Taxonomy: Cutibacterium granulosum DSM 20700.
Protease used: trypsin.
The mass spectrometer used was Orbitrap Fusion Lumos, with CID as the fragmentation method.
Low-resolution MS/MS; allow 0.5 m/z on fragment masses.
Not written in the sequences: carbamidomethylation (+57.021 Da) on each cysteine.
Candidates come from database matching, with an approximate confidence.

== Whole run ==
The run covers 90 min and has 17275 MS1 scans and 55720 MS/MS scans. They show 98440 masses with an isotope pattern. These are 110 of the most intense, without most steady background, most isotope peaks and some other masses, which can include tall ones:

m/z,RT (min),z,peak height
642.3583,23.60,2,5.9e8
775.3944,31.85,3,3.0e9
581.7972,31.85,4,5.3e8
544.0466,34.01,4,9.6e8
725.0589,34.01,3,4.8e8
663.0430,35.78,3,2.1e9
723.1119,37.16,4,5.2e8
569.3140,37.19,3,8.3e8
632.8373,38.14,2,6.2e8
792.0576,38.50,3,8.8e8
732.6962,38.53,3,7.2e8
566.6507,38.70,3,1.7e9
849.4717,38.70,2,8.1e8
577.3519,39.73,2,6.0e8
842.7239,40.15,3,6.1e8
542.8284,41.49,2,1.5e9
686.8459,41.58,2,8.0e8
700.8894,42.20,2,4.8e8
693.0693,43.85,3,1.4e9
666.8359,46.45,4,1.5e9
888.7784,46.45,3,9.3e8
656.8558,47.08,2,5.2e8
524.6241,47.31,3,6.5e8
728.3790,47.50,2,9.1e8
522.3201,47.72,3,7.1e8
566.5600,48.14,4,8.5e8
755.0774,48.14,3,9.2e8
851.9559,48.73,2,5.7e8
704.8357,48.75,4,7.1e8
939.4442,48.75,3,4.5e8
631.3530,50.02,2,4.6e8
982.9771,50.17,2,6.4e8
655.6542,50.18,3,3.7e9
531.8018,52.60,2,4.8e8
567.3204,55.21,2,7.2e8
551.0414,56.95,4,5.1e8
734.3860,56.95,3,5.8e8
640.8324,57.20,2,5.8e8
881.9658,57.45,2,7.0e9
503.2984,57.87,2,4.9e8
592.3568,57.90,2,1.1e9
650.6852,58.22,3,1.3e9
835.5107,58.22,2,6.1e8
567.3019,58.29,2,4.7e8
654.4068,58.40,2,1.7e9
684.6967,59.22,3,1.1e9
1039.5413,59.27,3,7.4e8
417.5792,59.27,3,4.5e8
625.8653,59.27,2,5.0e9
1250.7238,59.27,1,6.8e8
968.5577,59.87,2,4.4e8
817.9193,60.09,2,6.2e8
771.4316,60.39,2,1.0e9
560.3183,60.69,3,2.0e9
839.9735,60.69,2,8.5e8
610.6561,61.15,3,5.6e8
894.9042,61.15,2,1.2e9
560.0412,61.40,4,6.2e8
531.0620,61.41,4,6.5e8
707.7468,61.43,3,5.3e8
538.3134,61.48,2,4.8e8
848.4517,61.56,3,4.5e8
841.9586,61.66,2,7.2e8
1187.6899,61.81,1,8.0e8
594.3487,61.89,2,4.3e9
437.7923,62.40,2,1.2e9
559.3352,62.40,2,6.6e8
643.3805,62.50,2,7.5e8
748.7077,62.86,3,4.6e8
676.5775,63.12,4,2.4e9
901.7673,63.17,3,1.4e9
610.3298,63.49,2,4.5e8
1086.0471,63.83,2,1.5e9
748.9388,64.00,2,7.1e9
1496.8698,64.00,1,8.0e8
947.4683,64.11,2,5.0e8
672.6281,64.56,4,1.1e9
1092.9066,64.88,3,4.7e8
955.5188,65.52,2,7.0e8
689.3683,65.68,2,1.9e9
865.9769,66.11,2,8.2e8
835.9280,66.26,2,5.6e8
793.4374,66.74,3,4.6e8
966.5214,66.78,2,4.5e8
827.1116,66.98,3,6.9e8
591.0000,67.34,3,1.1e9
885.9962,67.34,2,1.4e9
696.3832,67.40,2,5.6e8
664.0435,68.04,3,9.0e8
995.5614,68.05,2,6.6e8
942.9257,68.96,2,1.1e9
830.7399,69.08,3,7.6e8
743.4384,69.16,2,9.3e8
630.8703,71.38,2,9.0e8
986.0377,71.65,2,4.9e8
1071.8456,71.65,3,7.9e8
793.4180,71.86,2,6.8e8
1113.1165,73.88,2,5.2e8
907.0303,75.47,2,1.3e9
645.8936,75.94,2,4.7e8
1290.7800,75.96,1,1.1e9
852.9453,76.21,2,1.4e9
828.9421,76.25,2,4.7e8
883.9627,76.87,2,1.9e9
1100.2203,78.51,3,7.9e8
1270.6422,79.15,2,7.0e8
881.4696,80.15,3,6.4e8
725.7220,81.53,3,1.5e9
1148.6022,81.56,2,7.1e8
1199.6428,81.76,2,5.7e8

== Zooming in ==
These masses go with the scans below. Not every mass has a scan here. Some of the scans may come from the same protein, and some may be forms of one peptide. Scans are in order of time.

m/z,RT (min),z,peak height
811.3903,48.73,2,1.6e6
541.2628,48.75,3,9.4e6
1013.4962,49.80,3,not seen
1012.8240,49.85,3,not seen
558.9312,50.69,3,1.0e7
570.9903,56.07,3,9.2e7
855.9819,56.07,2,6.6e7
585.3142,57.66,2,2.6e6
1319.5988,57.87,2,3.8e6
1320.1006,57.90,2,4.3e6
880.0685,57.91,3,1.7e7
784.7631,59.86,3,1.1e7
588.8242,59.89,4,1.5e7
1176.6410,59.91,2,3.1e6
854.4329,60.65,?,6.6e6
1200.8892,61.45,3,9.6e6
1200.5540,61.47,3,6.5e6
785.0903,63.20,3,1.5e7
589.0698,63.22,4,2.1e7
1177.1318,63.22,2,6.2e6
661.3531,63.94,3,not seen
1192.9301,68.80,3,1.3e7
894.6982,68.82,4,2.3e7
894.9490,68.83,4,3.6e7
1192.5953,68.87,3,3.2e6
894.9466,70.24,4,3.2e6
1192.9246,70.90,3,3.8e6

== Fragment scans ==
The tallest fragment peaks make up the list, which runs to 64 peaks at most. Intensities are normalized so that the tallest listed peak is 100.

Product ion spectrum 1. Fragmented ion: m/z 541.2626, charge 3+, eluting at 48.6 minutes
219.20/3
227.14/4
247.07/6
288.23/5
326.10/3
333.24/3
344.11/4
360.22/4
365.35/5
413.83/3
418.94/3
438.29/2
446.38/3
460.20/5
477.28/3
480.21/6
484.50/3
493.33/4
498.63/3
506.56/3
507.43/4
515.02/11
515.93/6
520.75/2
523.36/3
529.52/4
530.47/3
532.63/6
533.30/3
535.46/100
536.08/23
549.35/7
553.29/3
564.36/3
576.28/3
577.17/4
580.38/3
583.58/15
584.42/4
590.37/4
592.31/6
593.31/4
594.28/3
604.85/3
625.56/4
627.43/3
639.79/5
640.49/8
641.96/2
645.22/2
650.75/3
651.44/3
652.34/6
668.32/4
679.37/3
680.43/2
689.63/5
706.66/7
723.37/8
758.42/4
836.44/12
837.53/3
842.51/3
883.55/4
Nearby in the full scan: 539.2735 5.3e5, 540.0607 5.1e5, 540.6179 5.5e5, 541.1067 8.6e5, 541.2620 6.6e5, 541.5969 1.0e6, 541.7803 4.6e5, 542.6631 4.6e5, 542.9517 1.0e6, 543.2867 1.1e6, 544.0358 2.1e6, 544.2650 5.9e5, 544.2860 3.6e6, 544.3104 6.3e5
Shortlist:
1) EDVLHWLHDNSTR (0.99)
From: Molybdenum cofactor biosynthesis enzyme/coproporphyrinogen III oxidase (H641_02608, U1FEP7)
Labelled peaks: 344.11 [b3+], 477.28 [y4+], 515.02 [y8++], 535.46 [parent-H2O+++], 583.58 [y9++], 592.31 [y5+], 842.51 [y7+]

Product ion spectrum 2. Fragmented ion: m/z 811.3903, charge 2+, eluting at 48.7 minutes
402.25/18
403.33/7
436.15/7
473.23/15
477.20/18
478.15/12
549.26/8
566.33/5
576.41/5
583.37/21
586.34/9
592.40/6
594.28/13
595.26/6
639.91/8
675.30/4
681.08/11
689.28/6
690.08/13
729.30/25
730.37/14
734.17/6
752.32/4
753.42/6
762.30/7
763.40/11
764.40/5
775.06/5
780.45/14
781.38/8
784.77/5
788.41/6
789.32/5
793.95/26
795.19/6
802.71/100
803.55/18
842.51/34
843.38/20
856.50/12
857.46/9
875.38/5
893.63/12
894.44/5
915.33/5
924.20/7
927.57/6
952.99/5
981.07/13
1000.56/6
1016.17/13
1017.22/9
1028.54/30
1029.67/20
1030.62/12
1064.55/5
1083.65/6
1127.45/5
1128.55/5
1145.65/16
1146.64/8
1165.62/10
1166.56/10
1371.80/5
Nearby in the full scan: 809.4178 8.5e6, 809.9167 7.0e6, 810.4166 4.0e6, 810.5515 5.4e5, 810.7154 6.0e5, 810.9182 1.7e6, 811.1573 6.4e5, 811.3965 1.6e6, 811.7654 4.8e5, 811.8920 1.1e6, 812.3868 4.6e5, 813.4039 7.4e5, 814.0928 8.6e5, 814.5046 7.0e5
Same neutral mass as scan 1, in a different charge state and at about the same time. Recurring here: that scan's y4+, y5+, y7+ and y9++.
Shortlist:
1) EDVLHWLHDNSTR (0.99)
From: Molybdenum cofactor biosynthesis enzyme/coproporphyrinogen III oxidase (H641_02608, U1FEP7)
Labelled peaks: 477.20 [y4+], 566.33 [a5+], 576.41 [b5-H2O+], 583.37 [y9++], 592.40 [y5+], 594.28 [b5+], 595.26 [b5+ isotope], 639.91 [y10++], 729.30 [y6+], 730.37 [y6+ isotope], 780.45 [b6+], 781.38 [b6+ isotope], 802.71 [parent-H2O++], 842.51 [y7+], 843.38 [y7+ isotope], 893.63 [b7+], 894.44 [b7+ isotope], 1028.54 [y8+], 1029.67 [y8+ isotope], 1030.62 [b8+], 1145.65 [b9+], 1146.64 [b9+ isotope], 1165.62 [y9+]

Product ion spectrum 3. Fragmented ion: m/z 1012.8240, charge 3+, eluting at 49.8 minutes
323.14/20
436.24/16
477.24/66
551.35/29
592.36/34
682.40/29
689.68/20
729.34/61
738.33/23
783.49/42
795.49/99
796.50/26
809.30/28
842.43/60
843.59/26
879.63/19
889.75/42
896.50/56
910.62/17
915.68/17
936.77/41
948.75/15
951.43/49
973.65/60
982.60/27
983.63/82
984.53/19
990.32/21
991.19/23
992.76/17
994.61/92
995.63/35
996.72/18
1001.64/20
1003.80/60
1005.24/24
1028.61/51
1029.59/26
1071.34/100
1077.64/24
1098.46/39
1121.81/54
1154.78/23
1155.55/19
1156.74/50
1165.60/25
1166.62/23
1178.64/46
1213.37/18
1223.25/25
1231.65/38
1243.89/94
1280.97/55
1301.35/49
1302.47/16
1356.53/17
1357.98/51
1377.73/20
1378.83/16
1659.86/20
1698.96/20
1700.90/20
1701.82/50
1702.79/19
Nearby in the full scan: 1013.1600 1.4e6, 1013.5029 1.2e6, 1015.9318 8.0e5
Relative to scan 2, this peptide measures about 1414.68 Da heavier. The peaks in common include that scan's y4+, y5+, y6+, y7+, y8+ and y9+.
Shortlist:
1) GQHLDMLTPHEREDVLHWLHDNSTR (0.99)
From: Molybdenum cofactor biosynthesis enzyme/coproporphyrinogen III oxidase (H641_02608, U1FEP7)
Labelled peaks: 323.14 [b3+], 436.24 [b4+], 477.24 [y4+], 551.35 [b5+], 592.36 [y5+], 682.40 [b6+], 689.68 [y11++], 729.34 [y6+], 795.49 [b7+], 796.50 [b7+ isotope], 842.43 [y7+], 843.59 [y7+ isotope], 889.75 [y14++], 896.50 [b8+], 936.77 [b16++], 951.43 [y23+++], 1005.24 [b17++], 1028.61 [y8+], 1029.59 [y8+ isotope], 1071.34 [y17++], 1098.46 [b18++], 1121.81 [y18++], 1154.78 [b19++], 1165.60 [y9+], 1166.62 [y9+ isotope], 1223.25 [b20++], 1231.65 [a11+], 1243.89 [y20++], 1280.97 [b21++], 1301.35 [y21++], 1357.98 [y22++], 1377.73 [y11+], 1378.83 [y11+ isotope], 1659.86 [b14+]

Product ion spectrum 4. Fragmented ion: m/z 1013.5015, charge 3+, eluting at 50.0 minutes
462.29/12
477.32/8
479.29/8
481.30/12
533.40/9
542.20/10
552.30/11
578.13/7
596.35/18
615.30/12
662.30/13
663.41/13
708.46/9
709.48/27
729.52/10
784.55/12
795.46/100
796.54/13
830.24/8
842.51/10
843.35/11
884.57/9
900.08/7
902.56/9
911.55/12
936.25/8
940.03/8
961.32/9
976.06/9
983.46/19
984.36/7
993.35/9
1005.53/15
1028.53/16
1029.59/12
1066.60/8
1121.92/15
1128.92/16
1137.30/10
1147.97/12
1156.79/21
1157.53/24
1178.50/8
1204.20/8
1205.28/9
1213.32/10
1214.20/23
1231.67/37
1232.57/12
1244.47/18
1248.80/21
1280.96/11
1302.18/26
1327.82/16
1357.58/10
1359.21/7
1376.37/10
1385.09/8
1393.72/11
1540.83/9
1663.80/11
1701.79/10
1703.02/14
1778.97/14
Shortlist:
1) GQHLDMLTPHEREDVLHWLHDNSTR selected as M+2 (0.85)
From: Molybdenum cofactor biosynthesis enzyme/coproporphyrinogen III oxidase (H641_02608, U1FEP7)
Labelled peaks: 477.32 [y4+], 708.46 [b12++], 729.52 [y6+], 795.46 [b7+], 796.54 [b7+ isotope], 830.24 [b14++], 842.51 [y7+], 936.25 [b16++], 993.35 [b9+], 1028.53 [y8+], 1029.59 [y8+ isotope], 1121.92 [y18++], 1178.50 [y19++], 1214.20 [b20-H2O++], 1231.67 [a11+], 1280.96 [b21++], 1357.58 [y22++]

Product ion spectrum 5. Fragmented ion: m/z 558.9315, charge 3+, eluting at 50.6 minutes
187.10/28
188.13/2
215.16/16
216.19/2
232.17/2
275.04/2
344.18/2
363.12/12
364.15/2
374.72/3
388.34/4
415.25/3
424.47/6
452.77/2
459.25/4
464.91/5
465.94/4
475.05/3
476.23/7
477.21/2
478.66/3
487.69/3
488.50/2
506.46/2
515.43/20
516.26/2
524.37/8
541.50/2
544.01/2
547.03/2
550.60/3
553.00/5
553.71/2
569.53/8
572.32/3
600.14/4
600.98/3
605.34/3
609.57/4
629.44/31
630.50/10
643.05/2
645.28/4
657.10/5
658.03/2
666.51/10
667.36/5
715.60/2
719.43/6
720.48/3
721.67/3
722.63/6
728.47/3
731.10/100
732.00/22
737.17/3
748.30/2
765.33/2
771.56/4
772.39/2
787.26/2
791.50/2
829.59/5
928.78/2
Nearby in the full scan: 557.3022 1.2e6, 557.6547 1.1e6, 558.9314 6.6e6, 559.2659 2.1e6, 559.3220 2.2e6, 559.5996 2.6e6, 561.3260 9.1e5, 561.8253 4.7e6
Shortlist:
1) TIEACHMLNELGMR (0.99)
From: Molybdenum cofactor biosynthesis enzyme/coproporphyrinogen III oxidase (H641_02608, U1FEP7)
Labelled peaks: 187.10 [a2+], 215.16 [b2+], 363.12 [y3+], 364.15 [y3+ isotope], 415.25 [b4+], 459.25 [y4-NH3+], 476.23 [y4+], 477.21 [y4+ isotope], 478.66 [b8++], 605.34 [y5+], 666.51 [y11++], 719.43 [y6+], 720.48 [y6+ isotope], 731.10 [y12++]

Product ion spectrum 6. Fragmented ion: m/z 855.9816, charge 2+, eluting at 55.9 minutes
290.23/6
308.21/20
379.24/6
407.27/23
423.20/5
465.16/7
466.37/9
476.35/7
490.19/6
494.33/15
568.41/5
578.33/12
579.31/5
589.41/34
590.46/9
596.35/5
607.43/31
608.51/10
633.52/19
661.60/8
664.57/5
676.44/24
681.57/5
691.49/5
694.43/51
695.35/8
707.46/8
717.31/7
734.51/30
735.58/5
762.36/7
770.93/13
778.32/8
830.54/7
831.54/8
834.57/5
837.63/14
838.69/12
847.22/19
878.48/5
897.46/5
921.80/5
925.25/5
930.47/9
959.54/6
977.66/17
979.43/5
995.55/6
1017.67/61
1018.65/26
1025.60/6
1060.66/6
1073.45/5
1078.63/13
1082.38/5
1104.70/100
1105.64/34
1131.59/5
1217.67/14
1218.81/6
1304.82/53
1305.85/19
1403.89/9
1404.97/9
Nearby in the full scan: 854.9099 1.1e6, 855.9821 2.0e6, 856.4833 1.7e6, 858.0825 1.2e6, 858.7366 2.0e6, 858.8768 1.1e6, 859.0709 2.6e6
Shortlist:
1) GLHVSISPSVTPLFTR (0.99)
From: Molybdenum cofactor biosynthesis enzyme/coproporphyrinogen III oxidase (H641_02608, U1FEP7)
Labelled peaks: 290.23 [b3-H2O+], 308.21 [b3+], 379.24 [a4+], 407.27 [b4+], 423.20 [y3+], 466.37 [a5+], 476.35 [b5-H2O+], 494.33 [b5+], 589.41 [b6-H2O+], 590.46 [b6-H2O+ isotope], 607.43 [b6+], 608.51 [b6+ isotope], 633.52 [y5+], 676.44 [b7-H2O+], 694.43 [b7+], 695.35 [b7+ isotope], 734.51 [y6+], 735.58 [y6+ isotope], 770.93 [y14++], 847.22 [parent-H2O++], 878.48 [b9+], 959.54 [b10-H2O+], 977.66 [b10+], 1017.67 [y9+], 1018.65 [y9+ isotope], 1060.66 [b11-H2O+], 1078.63 [b11+], 1104.70 [y10+], 1105.64 [y10+ isotope], 1217.67 [y11+], 1218.81 [y11+ isotope], 1304.82 [y12+], 1305.85 [y12+ isotope], 1403.89 [y13+], 1404.97 [y13+ isotope]

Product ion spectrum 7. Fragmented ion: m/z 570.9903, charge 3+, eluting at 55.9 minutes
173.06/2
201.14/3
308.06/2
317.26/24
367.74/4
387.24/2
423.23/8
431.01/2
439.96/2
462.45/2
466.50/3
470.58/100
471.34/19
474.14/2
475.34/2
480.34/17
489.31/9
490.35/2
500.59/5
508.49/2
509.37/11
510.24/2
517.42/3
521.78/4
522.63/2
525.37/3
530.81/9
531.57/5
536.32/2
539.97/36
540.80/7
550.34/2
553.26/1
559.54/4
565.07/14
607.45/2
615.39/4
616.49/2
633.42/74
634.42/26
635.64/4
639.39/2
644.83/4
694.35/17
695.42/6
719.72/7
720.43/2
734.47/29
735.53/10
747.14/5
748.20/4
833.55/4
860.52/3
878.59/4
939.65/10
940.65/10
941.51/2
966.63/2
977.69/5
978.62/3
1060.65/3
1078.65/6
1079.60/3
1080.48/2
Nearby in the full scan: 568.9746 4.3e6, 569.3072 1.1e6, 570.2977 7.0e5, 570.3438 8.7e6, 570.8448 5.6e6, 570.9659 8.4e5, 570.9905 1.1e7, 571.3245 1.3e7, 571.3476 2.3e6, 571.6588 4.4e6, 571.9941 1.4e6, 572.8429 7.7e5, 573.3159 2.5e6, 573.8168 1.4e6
The same neutral mass as scan 6, in a different charge state and at about the same time. The peaks in common include scan 6's b6+, b7+, b9+, b10+, b11+, y3+, y5+ and y6+.
Shortlist:
1) GLHVSISPSVTPLFTR (0.99)
From: Molybdenum cofactor biosynthesis enzyme/coproporphyrinogen III oxidase (H641_02608, U1FEP7)
Labelled peaks: 317.26 [y5++], 367.74 [y6++], 387.24 [b8-H2O++], 423.23 [y3+], 480.34 [b10-H2O++], 489.31 [b10++], 509.37 [y9++], 530.81 [b11-H2O++], 536.32 [y4+], 539.97 [b11++], 565.07 [parent-H2O+++], 607.45 [b6+], 615.39 [y5-H2O+], 633.42 [y5+], 634.42 [y5+ isotope], 694.35 [b7+], 695.42 [b7+ isotope], 734.47 [y6+], 735.53 [y6+ isotope], 833.55 [y7+], 860.52 [b9-H2O+], 878.59 [b9+], 977.69 [b10+], 978.62 [b10+ isotope], 1060.65 [b11-H2O+], 1078.65 [b11+], 1079.60 [b11+ isotope]

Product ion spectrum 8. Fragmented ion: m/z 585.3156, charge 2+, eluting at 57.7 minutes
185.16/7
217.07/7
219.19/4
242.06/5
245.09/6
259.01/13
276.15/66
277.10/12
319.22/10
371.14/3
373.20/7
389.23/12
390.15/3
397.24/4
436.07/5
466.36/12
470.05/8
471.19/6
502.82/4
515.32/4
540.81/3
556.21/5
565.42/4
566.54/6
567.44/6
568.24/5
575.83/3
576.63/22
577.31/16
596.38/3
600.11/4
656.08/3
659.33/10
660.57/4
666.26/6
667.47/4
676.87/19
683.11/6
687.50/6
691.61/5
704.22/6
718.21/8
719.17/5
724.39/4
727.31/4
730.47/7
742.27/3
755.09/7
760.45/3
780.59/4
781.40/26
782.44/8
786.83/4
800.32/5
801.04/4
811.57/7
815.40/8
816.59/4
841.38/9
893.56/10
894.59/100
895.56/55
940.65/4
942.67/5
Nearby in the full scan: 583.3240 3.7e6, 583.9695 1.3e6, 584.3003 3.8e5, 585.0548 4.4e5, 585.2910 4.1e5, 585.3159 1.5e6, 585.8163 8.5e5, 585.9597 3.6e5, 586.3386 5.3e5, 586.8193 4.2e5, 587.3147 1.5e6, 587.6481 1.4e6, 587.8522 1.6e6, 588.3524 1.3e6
Shortlist:
1) FQLN(deam)TVFTAK (0.90)
From: Molybdenum cofactor biosynthesis enzyme/coproporphyrinogen III oxidase (H641_02608, U1FEP7)
Labelled peaks: 259.01 [b2-NH3+], 276.15 [b2+], 319.22 [y3+], 371.14 [b3-H2O+], 389.23 [b3+], 390.15 [b3+ isotope], 466.36 [y4+], 565.42 [y5+], 576.63 [parent-H2O++], 781.40 [y7+], 782.44 [y7+ isotope], 894.59 [y8+], 895.56 [y8+ isotope]

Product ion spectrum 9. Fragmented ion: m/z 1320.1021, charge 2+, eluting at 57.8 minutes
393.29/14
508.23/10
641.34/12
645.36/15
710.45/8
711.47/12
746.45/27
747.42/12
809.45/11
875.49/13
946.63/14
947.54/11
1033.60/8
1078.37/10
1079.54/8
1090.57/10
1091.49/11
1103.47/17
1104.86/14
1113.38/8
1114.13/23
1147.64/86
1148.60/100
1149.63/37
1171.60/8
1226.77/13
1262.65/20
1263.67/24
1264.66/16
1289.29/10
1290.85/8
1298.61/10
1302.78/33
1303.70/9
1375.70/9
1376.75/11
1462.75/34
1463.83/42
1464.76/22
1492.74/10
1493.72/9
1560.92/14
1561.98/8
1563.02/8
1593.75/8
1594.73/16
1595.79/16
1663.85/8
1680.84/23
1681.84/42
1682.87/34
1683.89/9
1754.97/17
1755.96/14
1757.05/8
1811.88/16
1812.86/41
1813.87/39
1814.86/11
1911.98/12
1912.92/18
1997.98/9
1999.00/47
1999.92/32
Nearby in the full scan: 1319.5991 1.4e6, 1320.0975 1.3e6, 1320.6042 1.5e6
Shortlist:
1) AVQDAGVSVMSMSLDGGSAETHDAFR selected as M+1 (0.99)
From: Molybdenum cofactor biosynthesis enzyme/coproporphyrinogen III oxidase (H641_02608, U1FEP7)
Labelled peaks: 393.29 [y3+], 508.23 [y4+], 641.34 [b7+], 645.36 [y5+], 710.45 [b8-H2O+], 711.47 [b8-NH3+], 746.45 [y6+], 747.42 [y6+ isotope], 809.45 [b9-H2O+], 875.49 [y7+], 946.63 [y8+], 1033.60 [y9+], 1090.57 [y10+], 1113.38 [y22++], 1147.64 [y11+], 1148.60 [a12+], 1262.65 [y12+], 1263.67 [b13+], 1264.66 [b13+ isotope], 1375.70 [y13+], 1376.75 [b14+], 1462.75 [y14+], 1463.83 [a15+], 1593.75 [y15+], 1663.85 [y16-NH3+], 1680.84 [y16+], 1811.88 [y17+], 1997.98 [y19+]

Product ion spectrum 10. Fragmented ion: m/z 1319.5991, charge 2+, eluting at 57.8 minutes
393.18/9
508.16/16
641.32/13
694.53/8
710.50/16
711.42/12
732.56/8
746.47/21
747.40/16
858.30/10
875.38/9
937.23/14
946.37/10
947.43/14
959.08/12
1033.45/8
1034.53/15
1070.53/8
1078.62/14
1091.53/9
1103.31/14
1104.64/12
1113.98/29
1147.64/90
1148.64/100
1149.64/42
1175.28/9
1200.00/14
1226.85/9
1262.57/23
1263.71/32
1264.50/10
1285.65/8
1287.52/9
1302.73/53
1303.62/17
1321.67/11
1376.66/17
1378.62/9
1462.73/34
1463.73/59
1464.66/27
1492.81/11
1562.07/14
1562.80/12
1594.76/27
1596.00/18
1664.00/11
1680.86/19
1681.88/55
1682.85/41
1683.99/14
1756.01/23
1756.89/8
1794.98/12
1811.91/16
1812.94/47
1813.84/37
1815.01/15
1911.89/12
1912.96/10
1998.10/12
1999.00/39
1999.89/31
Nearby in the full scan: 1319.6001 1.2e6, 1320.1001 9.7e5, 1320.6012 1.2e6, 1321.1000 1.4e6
Shortlist:
1) AVQDAGVSVMSMSLDGGSAETHDAFR (0.99)
From: Molybdenum cofactor biosynthesis enzyme/coproporphyrinogen III oxidase (H641_02608, U1FEP7)
Labelled peaks: 641.32 [b7+], 710.50 [b8-H2O+], 746.47 [y6+], 875.38 [y7+], 1033.45 [y9+], 1147.64 [y11+], 1148.64 [a12+], 1262.57 [y12+], 1263.71 [b13+], 1376.66 [b14+], 1462.73 [y14+], 1680.86 [y16+], 1811.91 [y17+], 1998.10 [y19+]

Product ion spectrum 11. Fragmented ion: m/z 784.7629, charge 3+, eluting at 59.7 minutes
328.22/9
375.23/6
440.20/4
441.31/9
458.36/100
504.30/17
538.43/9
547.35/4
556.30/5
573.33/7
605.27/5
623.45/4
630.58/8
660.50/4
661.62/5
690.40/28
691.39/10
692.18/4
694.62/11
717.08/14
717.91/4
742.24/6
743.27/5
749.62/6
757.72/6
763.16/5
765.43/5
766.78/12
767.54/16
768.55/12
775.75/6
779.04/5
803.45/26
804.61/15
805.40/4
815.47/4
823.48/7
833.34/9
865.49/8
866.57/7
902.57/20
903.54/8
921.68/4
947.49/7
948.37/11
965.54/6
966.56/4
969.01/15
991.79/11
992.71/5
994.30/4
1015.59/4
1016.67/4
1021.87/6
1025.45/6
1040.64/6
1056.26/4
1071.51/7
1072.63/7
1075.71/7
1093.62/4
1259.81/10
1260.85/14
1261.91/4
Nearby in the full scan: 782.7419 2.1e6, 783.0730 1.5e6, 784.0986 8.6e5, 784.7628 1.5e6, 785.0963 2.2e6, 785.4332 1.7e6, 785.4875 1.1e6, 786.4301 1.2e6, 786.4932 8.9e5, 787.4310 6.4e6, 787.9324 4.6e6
Shortlist:
1) EIKHDLNDKPFLVIWEVTR (0.99)
From: Molybdenum cofactor biosynthesis enzyme/coproporphyrinogen III oxidase (H641_02608, U1FEP7)
Labelled peaks: 375.23 [y3+], 504.30 [y4+], 538.43 [b9-H2O++], 547.35 [b9++], 623.45 [b5+], 630.58 [y10++], 690.40 [y5+], 691.39 [y5+ isotope], 694.62 [y11++], 717.08 [b12-H2O++], 803.45 [y6+], 804.61 [y6+ isotope], 865.49 [y14++], 902.57 [y7+], 903.54 [y7+ isotope], 947.49 [b8-H2O+], 965.54 [b8+], 966.56 [b8+ isotope], 991.79 [y16++], 1015.59 [y8+], 1093.62 [b9+], 1259.81 [y10+]

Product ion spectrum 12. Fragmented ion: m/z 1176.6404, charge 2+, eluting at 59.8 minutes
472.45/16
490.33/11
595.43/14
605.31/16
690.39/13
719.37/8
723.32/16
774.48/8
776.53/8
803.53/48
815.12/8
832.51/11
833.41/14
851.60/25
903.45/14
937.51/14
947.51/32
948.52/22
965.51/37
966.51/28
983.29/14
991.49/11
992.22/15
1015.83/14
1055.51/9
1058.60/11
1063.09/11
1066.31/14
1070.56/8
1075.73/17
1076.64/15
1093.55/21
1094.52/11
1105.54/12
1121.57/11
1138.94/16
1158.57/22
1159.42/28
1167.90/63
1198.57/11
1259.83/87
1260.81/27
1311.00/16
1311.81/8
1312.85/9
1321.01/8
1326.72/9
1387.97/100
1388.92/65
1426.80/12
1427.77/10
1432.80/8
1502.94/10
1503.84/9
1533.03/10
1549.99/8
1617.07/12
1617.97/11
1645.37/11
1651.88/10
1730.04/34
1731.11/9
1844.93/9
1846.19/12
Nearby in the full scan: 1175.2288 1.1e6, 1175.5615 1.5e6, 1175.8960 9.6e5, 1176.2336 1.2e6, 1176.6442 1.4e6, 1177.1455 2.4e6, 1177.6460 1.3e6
The same neutral mass as scan 11, in a different charge state and at about the same time. The peaks in common include that scan's b8+, b9+, y5+, y6+ and y10+.
Shortlist:
1) EIKHDLNDKPFLVIWEVTR (0.99)
From: Molybdenum cofactor biosynthesis enzyme/coproporphyrinogen III oxidase (H641_02608, U1FEP7)
Labelled peaks: 490.33 [b4-H2O+], 595.43 [a5+], 605.31 [b5-H2O+], 690.39 [y5+], 719.37 [b6-NH3+], 803.53 [y6+], 832.51 [b7-H2O+], 833.41 [b7-NH3+], 937.51 [a8+], 947.51 [b8-H2O+], 965.51 [b8+], 966.51 [b8+ isotope], 1093.55 [b9+], 1094.52 [b9+ isotope], 1167.90 [parent-H2O++], 1259.83 [y10+], 1260.81 [y10+ isotope], 1387.97 [y11+], 1388.92 [y11+ isotope], 1432.80 [b12-H2O+], 1502.94 [y12+], 1503.84 [y12+ isotope], 1549.99 [b13+], 1617.07 [y13+], 1617.97 [y13+ isotope], 1730.04 [y14+], 1731.11 [y14+ isotope], 1844.93 [y15+]

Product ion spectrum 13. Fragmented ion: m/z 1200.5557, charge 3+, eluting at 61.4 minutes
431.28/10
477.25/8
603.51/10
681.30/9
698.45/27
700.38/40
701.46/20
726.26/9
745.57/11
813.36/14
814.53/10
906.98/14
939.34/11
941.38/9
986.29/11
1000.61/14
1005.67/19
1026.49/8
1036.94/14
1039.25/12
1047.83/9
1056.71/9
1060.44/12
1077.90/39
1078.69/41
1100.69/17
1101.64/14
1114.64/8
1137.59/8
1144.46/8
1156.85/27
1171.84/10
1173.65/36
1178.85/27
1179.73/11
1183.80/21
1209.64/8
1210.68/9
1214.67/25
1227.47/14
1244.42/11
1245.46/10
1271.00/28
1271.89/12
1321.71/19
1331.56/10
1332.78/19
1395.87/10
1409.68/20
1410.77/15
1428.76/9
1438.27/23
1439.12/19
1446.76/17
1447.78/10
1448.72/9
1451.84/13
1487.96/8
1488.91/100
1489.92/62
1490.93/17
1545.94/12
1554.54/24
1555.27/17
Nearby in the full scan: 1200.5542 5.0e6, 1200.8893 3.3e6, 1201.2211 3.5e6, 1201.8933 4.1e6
Shortlist:
1) STAYAMTGNYLASDPSCAHIPAGYTGELPEGIER (0.90)
From: Molybdenum cofactor biosynthesis enzyme/coproporphyrinogen III oxidase (H641_02608, U1FEP7)
Labelled peaks: 603.51 [y5+], 698.45 [a7+], 700.38 [y6+], 701.46 [y6+ isotope], 1056.71 [b20++], 1077.90 [y20++], 1100.69 [y10+], 1101.64 [y10+ isotope], 1114.64 [y31+++], 1137.59 [y32+++], 1173.65 [b11+], 1178.85 [y22++], 1271.00 [y24++], 1331.56 [b13+], 1428.76 [b14-H2O+ or y27-H2O++], 1446.76 [b14+], 1447.78 [b14+ isotope], 1488.91 [y14+], 1489.92 [y14+ isotope]

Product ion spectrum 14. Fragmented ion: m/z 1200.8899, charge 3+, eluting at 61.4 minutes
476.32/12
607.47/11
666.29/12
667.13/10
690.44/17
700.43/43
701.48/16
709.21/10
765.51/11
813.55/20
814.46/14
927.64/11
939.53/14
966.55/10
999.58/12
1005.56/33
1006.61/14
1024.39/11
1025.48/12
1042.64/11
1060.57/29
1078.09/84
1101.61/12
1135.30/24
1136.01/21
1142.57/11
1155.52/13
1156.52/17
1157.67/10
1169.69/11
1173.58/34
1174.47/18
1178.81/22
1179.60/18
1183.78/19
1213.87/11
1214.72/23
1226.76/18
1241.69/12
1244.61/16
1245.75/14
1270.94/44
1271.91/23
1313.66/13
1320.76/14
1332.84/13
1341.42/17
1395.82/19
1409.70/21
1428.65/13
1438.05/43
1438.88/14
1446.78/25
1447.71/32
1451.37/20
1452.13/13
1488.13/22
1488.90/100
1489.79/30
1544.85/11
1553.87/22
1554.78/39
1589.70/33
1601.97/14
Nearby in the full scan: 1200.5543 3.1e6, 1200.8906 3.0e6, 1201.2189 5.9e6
Shortlist:
1) STAYAMTGNYLASDPSCAHIPAGYTGELPEGIER selected as M+1 (0.90)
From: Molybdenum cofactor biosynthesis enzyme/coproporphyrinogen III oxidase (H641_02608, U1FEP7)
Labelled peaks: 476.32 [b5-H2O+], 700.43 [y6+], 701.48 [y6+ isotope], 765.51 [b8-H2O+], 813.55 [y7+], 999.58 [y9+], 1060.57 [b10+], 1135.30 [y21++], 1155.52 [b11-H2O+], 1173.58 [b11+], 1174.47 [b11+ isotope], 1178.81 [y22++], 1241.69 [b24-H2O++], 1244.61 [b12+], 1270.94 [y24++], 1313.66 [b13-H2O+], 1320.76 [y12+], 1438.05 [y27++], 1446.78 [b14+], 1488.90 [y14+], 1489.79 [y14+ isotope], 1544.85 [y29-H2O++], 1553.87 [y29++], 1554.78 [b30-H2O++], 1589.70 [y30++], 1601.97 [y15+]

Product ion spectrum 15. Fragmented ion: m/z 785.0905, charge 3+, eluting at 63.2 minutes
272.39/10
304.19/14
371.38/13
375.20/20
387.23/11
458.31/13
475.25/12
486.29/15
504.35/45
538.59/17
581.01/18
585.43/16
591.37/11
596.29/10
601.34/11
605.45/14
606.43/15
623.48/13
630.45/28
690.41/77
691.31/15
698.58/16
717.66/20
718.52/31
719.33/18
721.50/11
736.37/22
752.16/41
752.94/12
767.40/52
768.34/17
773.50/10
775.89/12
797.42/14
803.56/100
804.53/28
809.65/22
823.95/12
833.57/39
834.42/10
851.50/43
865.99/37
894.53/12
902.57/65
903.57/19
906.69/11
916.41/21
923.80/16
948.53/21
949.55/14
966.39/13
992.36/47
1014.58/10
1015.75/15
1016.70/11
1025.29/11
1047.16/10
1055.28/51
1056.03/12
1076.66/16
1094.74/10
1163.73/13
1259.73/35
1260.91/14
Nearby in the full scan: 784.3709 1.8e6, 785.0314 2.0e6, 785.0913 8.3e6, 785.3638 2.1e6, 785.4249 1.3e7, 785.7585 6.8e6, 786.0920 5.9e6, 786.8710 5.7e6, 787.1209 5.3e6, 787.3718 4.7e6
Against scan 11, the neutral mass is about 0.98 Da heavier. The peaks in common include scan 11's y4+, y5+, y6+, y7+, y8+, y10+, y10++ and y14++.
Shortlist:
1) EIKHDLN(deam)DKPFLVIWEVTR (0.98)
From: Molybdenum cofactor biosynthesis enzyme/coproporphyrinogen III oxidase (H641_02608, U1FEP7)
Labelled peaks: 371.38 [b3+], 375.20 [y3+], 486.29 [y4-H2O+], 504.35 [y4+], 596.29 [b10++], 623.48 [b5+], 630.45 [y10++], 690.41 [y5+], 691.31 [y5+ isotope], 717.66 [b12-H2O++], 736.37 [b6+], 752.16 [y12++], 775.89 [b13++], 803.56 [y6+], 804.53 [y6+ isotope], 809.65 [y13++], 851.50 [b7+], 865.99 [y14++], 902.57 [y7+], 903.57 [y7+ isotope], 923.80 [y15++], 948.53 [b8-H2O+], 949.55 [b8-H2O+ isotope], 992.36 [y16++], 1015.75 [y8+], 1016.70 [y8+ isotope], 1056.03 [y17++], 1094.74 [b9+], 1259.73 [y10+], 1260.91 [y10+ isotope]

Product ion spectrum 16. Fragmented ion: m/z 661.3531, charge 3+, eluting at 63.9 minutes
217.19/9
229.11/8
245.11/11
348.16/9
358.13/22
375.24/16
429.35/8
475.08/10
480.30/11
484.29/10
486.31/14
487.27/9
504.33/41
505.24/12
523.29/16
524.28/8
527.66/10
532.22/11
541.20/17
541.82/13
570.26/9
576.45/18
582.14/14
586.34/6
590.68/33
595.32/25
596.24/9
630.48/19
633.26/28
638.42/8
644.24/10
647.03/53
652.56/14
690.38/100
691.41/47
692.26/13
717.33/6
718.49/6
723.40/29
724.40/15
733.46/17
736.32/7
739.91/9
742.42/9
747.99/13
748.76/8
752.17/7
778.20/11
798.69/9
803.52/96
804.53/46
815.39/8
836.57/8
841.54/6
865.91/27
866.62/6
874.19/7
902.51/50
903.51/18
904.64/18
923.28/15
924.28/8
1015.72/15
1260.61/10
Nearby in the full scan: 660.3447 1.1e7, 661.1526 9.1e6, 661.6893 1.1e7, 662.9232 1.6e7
Compared with scan 12, this peptide measures about 370.23 Da lighter. Shared peaks include that scan's y5+ and y6+. Shifted by that mass: scan 12's b8+ to 595.32 (b5+ here), b9+ to 723.40 (b6+ here).
Shortlist:
1) HDLNDKPFLVIWEVTR (0.99)
From: Molybdenum cofactor biosynthesis enzyme/coproporphyrinogen III oxidase (H641_02608, U1FEP7)
Labelled peaks: 348.16 [b3-H2O+], 375.24 [y3+], 480.30 [b4+], 484.29 [b8++], 486.31 [y4-H2O+], 504.33 [y4+], 505.24 [y4+ isotope], 541.20 [b9++], 590.68 [b10++], 595.32 [b5+], 596.24 [b5+ isotope], 630.48 [y10++], 647.03 [b11++], 690.38 [y5+], 691.41 [y5+ isotope], 723.40 [b6+], 724.40 [b6+ isotope], 739.91 [b12++], 752.17 [y12++], 803.52 [y6+], 865.91 [y14++], 902.51 [y7+], 903.51 [y7+ isotope], 904.64 [b15++], 923.28 [y15++], 1015.72 [y8+]

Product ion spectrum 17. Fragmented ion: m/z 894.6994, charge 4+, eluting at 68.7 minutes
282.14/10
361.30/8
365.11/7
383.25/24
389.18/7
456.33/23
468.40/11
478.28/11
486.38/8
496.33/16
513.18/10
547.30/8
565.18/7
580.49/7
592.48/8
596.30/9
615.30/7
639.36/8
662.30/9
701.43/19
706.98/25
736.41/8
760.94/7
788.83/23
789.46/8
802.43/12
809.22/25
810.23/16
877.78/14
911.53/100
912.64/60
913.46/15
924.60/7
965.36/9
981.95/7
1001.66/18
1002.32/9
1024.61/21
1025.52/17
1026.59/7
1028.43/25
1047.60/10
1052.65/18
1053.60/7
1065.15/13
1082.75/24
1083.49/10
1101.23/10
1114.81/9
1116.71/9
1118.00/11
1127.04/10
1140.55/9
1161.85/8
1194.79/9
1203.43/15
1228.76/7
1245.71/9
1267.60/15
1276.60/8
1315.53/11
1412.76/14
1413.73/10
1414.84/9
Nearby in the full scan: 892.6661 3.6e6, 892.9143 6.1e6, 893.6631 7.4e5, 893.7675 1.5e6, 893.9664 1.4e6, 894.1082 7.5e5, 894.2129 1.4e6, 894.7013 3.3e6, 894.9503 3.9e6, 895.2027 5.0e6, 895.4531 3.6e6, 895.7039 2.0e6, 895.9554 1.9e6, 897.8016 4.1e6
Shortlist:
1) TPLAINSGSGFAFIDHTGDVYPSGFLPIHCGSIK (0.90)
From: Molybdenum cofactor biosynthesis enzyme/coproporphyrinogen III oxidase (H641_02608, U1FEP7)
Labelled peaks: 365.11 [b4-H2O+], 383.25 [b4+], 456.33 [y8++], 478.28 [b5-H2O+], 496.33 [b5+], 547.30 [y5-NH3+], 701.43 [y6+], 706.98 [y13++], 736.41 [b8-H2O+], 911.53 [y8+], 912.64 [y8+ isotope], 1024.61 [y9+], 1025.52 [y9+ isotope], 1082.75 [b21++], 1116.71 [b12+], 1203.43 [b24++], 1228.76 [y11+], 1245.71 [b13-H2O+], 1267.60 [b25-H2O++], 1276.60 [b25++], 1412.76 [y13+], 1413.73 [y13+ isotope]

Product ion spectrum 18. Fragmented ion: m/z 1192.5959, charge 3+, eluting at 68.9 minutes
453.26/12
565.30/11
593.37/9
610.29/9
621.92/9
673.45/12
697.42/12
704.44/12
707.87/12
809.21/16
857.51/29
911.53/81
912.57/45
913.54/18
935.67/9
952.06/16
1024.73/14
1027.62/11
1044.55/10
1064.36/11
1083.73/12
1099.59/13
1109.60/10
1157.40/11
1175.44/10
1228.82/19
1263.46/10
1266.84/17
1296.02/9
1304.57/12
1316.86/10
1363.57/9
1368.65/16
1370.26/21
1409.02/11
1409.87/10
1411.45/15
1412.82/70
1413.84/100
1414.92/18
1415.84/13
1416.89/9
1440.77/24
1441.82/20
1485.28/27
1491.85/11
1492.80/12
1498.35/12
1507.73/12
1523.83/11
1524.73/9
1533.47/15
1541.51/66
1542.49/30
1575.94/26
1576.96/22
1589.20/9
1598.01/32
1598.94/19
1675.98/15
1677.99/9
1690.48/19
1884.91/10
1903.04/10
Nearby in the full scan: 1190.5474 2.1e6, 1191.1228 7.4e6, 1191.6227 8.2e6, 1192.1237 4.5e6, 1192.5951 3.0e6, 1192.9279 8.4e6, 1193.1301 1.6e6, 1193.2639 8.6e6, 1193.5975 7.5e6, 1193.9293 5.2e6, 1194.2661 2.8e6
The same neutral mass as scan 17, in a different charge state and at about the same time. Shared peaks include scan 17's y8+, y9+, y11+ and y13+.
Shortlist:
1) TPLAINSGSGFAFIDHTGDVYPSGFLPIHCGSIK (0.90)
From: Molybdenum cofactor biosynthesis enzyme/coproporphyrinogen III oxidase (H641_02608, U1FEP7)
Labelled peaks: 593.37 [b6-NH3+], 610.29 [b6+], 697.42 [b7+], 911.53 [y8+], 912.57 [y8+ isotope], 1024.73 [y9+], 1027.62 [b11-H2O+ or y29+++], 1099.59 [b12-NH3+], 1157.40 [y21++], 1228.82 [y11+], 1368.65 [y25++], 1412.82 [y13+], 1491.85 [b15+], 1492.80 [b15+ isotope], 1575.94 [y14+], 1576.96 [y14+ isotope]

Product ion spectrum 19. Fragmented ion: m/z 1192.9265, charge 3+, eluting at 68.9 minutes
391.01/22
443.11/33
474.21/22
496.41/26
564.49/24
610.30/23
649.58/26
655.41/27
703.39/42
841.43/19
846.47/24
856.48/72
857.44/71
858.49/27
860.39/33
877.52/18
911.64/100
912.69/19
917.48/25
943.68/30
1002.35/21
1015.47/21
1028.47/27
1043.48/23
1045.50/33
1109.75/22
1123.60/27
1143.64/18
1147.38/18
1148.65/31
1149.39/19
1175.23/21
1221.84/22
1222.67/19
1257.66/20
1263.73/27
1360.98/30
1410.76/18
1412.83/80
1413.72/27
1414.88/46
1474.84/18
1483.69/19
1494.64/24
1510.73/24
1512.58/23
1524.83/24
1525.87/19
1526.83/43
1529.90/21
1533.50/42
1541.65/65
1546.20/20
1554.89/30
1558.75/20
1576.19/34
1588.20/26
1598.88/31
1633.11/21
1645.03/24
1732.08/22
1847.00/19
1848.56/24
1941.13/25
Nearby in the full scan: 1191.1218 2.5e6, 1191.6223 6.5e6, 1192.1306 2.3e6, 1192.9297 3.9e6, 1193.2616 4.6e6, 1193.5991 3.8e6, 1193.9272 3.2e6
Shortlist:
1) TPLAINSGSGFAFIDHTGDVYPSGFLPIHCGSIK selected as M+1 (0.85)
From: Molybdenum cofactor biosynthesis enzyme/coproporphyrinogen III oxidase (H641_02608, U1FEP7)
Labelled peaks: 496.41 [b5+], 564.49 [y5+], 610.30 [b6+], 841.43 [b9+], 856.48 [b17-H2O++], 911.64 [y8+], 912.69 [y8+ isotope], 1043.48 [y19++], 1045.50 [b11+], 1221.84 [y22-H2O++], 1263.73 [b13+], 1412.83 [y13+], 1413.72 [y13+ isotope], 1474.84 [b15-NH3+ or y28-H2O++], 1483.69 [y28++], 1576.19 [y14+], 1633.11 [y31++], 1847.00 [y17+]

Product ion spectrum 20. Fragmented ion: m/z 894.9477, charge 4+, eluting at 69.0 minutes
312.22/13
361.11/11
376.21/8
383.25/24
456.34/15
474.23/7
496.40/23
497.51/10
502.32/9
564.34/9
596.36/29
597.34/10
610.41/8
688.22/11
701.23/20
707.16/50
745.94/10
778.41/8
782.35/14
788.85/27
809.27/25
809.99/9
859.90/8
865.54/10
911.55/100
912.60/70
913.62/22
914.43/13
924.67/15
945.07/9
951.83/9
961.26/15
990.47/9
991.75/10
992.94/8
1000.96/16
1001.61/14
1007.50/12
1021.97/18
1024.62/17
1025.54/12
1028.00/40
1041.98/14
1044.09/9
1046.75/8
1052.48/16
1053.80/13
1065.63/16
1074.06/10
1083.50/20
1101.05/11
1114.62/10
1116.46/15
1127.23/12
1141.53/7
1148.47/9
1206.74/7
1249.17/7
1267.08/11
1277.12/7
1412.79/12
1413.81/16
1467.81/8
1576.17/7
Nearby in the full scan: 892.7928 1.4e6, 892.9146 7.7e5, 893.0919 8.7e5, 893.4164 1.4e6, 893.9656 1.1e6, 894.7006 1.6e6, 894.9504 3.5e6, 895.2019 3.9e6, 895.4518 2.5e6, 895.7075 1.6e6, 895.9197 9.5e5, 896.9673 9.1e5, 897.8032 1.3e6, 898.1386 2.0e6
Shortlist:
1) TPLAINSGSGFAFIDHTGDVYPSGFLPIHCGSIK selected as M+1 (0.85)
From: Molybdenum cofactor biosynthesis enzyme/coproporphyrinogen III oxidase (H641_02608, U1FEP7)
Labelled peaks: 312.22 [b3+], 383.25 [b4+], 456.34 [y8++], 496.40 [b5+], 497.51 [b5+ isotope], 564.34 [y5+], 610.41 [b6+], 701.23 [y6+], 707.16 [y13++], 865.54 [b17++], 911.55 [y8+], 912.60 [y8+ isotope], 951.83 [b19++], 1000.96 [b20++], 1024.62 [y9+], 1025.54 [y9+ isotope], 1116.46 [b12+], 1412.79 [y13+]

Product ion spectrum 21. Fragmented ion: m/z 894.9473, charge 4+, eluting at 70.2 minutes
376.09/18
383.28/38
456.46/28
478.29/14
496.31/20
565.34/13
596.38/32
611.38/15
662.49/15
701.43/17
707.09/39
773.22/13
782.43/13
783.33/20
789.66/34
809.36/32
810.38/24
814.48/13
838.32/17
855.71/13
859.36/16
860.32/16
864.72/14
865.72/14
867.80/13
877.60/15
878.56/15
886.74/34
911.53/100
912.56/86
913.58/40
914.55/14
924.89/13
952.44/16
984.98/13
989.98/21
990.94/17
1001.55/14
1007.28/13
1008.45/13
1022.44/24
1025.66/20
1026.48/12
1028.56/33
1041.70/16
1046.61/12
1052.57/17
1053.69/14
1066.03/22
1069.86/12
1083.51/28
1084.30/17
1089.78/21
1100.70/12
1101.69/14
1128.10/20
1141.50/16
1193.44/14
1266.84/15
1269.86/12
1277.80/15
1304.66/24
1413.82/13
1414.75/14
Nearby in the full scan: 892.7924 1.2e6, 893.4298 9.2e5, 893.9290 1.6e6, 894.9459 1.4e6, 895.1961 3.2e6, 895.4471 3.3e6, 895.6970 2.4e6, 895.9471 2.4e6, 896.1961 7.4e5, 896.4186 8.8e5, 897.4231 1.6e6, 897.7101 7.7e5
Against scan 17, this peptide measures about 0.99 Da heavier. Recurring here: scan 17's b4+, b5+, y6+, y8+, y8++ and y13++.
Shortlist:
1) TPLAIN(deam)SGSGFAFIDHTGDVYPSGFLPIHCGSIK (0.80)
From: Molybdenum cofactor biosynthesis enzyme/coproporphyrinogen III oxidase (H641_02608, U1FEP7), if the peptide is right
Labelled peaks: 383.28 [b4+], 456.46 [y8++], 478.29 [b5-H2O+], 496.31 [b5+], 611.38 [b6+], 701.43 [y6+], 707.09 [y13++], 814.48 [y7+], 911.53 [y8+], 952.44 [b19++], 1001.55 [b20++], 1046.61 [b11+]

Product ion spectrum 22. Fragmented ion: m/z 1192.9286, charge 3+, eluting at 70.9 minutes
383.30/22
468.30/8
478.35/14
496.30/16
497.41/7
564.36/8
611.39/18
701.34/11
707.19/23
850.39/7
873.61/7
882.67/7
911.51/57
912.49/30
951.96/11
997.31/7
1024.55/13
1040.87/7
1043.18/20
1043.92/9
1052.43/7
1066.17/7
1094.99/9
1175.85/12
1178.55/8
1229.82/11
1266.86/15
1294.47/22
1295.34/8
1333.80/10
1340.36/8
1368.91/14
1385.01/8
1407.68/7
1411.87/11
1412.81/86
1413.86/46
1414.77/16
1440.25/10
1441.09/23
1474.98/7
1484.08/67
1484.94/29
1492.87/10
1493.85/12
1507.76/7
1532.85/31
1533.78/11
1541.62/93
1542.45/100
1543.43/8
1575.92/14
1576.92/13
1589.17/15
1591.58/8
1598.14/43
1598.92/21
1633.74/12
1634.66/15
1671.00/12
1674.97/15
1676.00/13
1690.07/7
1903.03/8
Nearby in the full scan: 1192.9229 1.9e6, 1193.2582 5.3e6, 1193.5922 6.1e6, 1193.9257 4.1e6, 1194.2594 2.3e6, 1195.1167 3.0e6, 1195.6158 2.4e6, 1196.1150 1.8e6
Against scan 17, the neutral mass is about 1.00 Da heavier. The peaks in common include that scan's b4+, b5+, y6+, y8+, y9+, y13+ and y13++.
Shortlist:
1) TPLAIN(deam)SGSGFAFIDHTGDVYPSGFLPIHCGSIK (0.60)
From: Molybdenum cofactor biosynthesis enzyme/coproporphyrinogen III oxidase (H641_02608, U1FEP7), if the peptide is right
Labelled peaks: 383.30 [b4+], 468.30 [a5+], 478.35 [b5-H2O+], 496.30 [b5+], 497.41 [b5+ isotope], 564.36 [y5+], 611.39 [b6+], 701.34 [y6+], 707.19 [y13++], 911.51 [y8+], 912.49 [y8+ isotope], 951.96 [b19++], 1024.55 [y9+], 1043.18 [y19++], 1333.80 [b26++], 1411.87 [y26++], 1412.81 [y13+], 1413.86 [y13+ isotope], 1440.25 [y27++], 1484.08 [y28++], 1492.87 [b15+], 1493.85 [b15+ isotope], 1541.62 [y29++], 1575.92 [y14+], 1576.92 [y14+ isotope], 1598.14 [y30++], 1633.74 [y31++], 1674.97 [y15+], 1676.00 [y15+ isotope], 1690.07 [y32++], 1903.03 [b19+]

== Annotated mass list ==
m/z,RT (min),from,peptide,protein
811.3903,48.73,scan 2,EDVLHWLHDNSTR,Molybdenum cofactor biosynthesis enzyme/coproporphyrinogen III oxidase (U1FEP7)
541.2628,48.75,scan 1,EDVLHWLHDNSTR,Molybdenum cofactor biosynthesis enzyme/coproporphyrinogen III oxidase (U1FEP7)
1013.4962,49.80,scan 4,GQHLDMLTPHEREDVLHWLHDNSTR selected as M+2,Molybdenum cofactor biosynthesis enzyme/coproporphyrinogen III oxidase (U1FEP7)
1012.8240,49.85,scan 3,GQHLDMLTPHEREDVLHWLHDNSTR,Molybdenum cofactor biosynthesis enzyme/coproporphyrinogen III oxidase (U1FEP7)
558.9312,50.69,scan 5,TIEACHMLNELGMR,Molybdenum cofactor biosynthesis enzyme/coproporphyrinogen III oxidase (U1FEP7)
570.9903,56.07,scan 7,GLHVSISPSVTPLFTR,Molybdenum cofactor biosynthesis enzyme/coproporphyrinogen III oxidase (U1FEP7)
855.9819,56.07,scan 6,GLHVSISPSVTPLFTR,Molybdenum cofactor biosynthesis enzyme/coproporphyrinogen III oxidase (U1FEP7)
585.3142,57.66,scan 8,FQLN(deam)TVFTAK,Molybdenum cofactor biosynthesis enzyme/coproporphyrinogen III oxidase (U1FEP7)
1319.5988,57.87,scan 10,AVQDAGVSVMSMSLDGGSAETHDAFR,Molybdenum cofactor biosynthesis enzyme/coproporphyrinogen III oxidase (U1FEP7)
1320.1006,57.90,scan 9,AVQDAGVSVMSMSLDGGSAETHDAFR selected as M+1,Molybdenum cofactor biosynthesis enzyme/coproporphyrinogen III oxidase (U1FEP7)
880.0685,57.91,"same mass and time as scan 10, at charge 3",AVQDAGVSVMSMSLDGGSAETHDAFR,Molybdenum cofactor biosynthesis enzyme/coproporphyrinogen III oxidase (U1FEP7)
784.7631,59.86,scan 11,EIKHDLNDKPFLVIWEVTR,Molybdenum cofactor biosynthesis enzyme/coproporphyrinogen III oxidase (U1FEP7)
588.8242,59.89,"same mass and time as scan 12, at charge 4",EIKHDLNDKPFLVIWEVTR,Molybdenum cofactor biosynthesis enzyme/coproporphyrinogen III oxidase (U1FEP7)
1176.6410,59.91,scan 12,EIKHDLNDKPFLVIWEVTR,Molybdenum cofactor biosynthesis enzyme/coproporphyrinogen III oxidase (U1FEP7)
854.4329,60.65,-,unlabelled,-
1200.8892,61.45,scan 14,STAYAMTGNYLASDPSCAHIPAGYTGELPEGIER selected as M+1,Molybdenum cofactor biosynthesis enzyme/coproporphyrinogen III oxidase (U1FEP7)
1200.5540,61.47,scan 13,STAYAMTGNYLASDPSCAHIPAGYTGELPEGIER,Molybdenum cofactor biosynthesis enzyme/coproporphyrinogen III oxidase (U1FEP7)
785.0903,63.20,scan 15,EIKHDLN(deam)DKPFLVIWEVTR,Molybdenum cofactor biosynthesis enzyme/coproporphyrinogen III oxidase (U1FEP7)
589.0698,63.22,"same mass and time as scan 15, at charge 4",EIKHDLN(deam)DKPFLVIWEVTR,Molybdenum cofactor biosynthesis enzyme/coproporphyrinogen III oxidase (U1FEP7)
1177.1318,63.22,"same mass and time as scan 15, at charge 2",EIKHDLN(deam)DKPFLVIWEVTR,Molybdenum cofactor biosynthesis enzyme/coproporphyrinogen III oxidase (U1FEP7)
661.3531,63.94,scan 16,HDLNDKPFLVIWEVTR,Molybdenum cofactor biosynthesis enzyme/coproporphyrinogen III oxidase (U1FEP7)
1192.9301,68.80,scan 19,TPLAINSGSGFAFIDHTGDVYPSGFLPIHCGSIK selected as M+1,Molybdenum cofactor biosynthesis enzyme/coproporphyrinogen III oxidase (U1FEP7)
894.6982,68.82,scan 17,TPLAINSGSGFAFIDHTGDVYPSGFLPIHCGSIK,Molybdenum cofactor biosynthesis enzyme/coproporphyrinogen III oxidase (U1FEP7)
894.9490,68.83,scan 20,TPLAINSGSGFAFIDHTGDVYPSGFLPIHCGSIK selected as M+1,Molybdenum cofactor biosynthesis enzyme/coproporphyrinogen III oxidase (U1FEP7)
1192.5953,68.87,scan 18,TPLAINSGSGFAFIDHTGDVYPSGFLPIHCGSIK,Molybdenum cofactor biosynthesis enzyme/coproporphyrinogen III oxidase (U1FEP7)
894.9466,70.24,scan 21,TPLAIN(deam)SGSGFAFIDHTGDVYPSGFLPIHCGSIK (uncertain),"Molybdenum cofactor biosynthesis enzyme/coproporphyrinogen III oxidase (U1FEP7), if the peptide is right"
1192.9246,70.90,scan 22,TPLAIN(deam)SGSGFAFIDHTGDVYPSGFLPIHCGSIK (uncertain),"Molybdenum cofactor biosynthesis enzyme/coproporphyrinogen III oxidase (U1FEP7), if the peptide is right"

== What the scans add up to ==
- Scans 1, 2, 3, 4, 5, 6, 7, 8, 9, 10, 11, 12, 13, 14, 15, 16, 17, 18, 19 and 20: 10 peptides of Molybdenum cofactor biosynthesis enzyme/coproporphyrinogen III oxidase (H641_02608, U1FEP7). These scans cover residues 45-63, 131-146, 151-176, 185-208, 239-263, 321-354 and 395-428 of its 428 residues. Scans 21 and 22 may belong here too.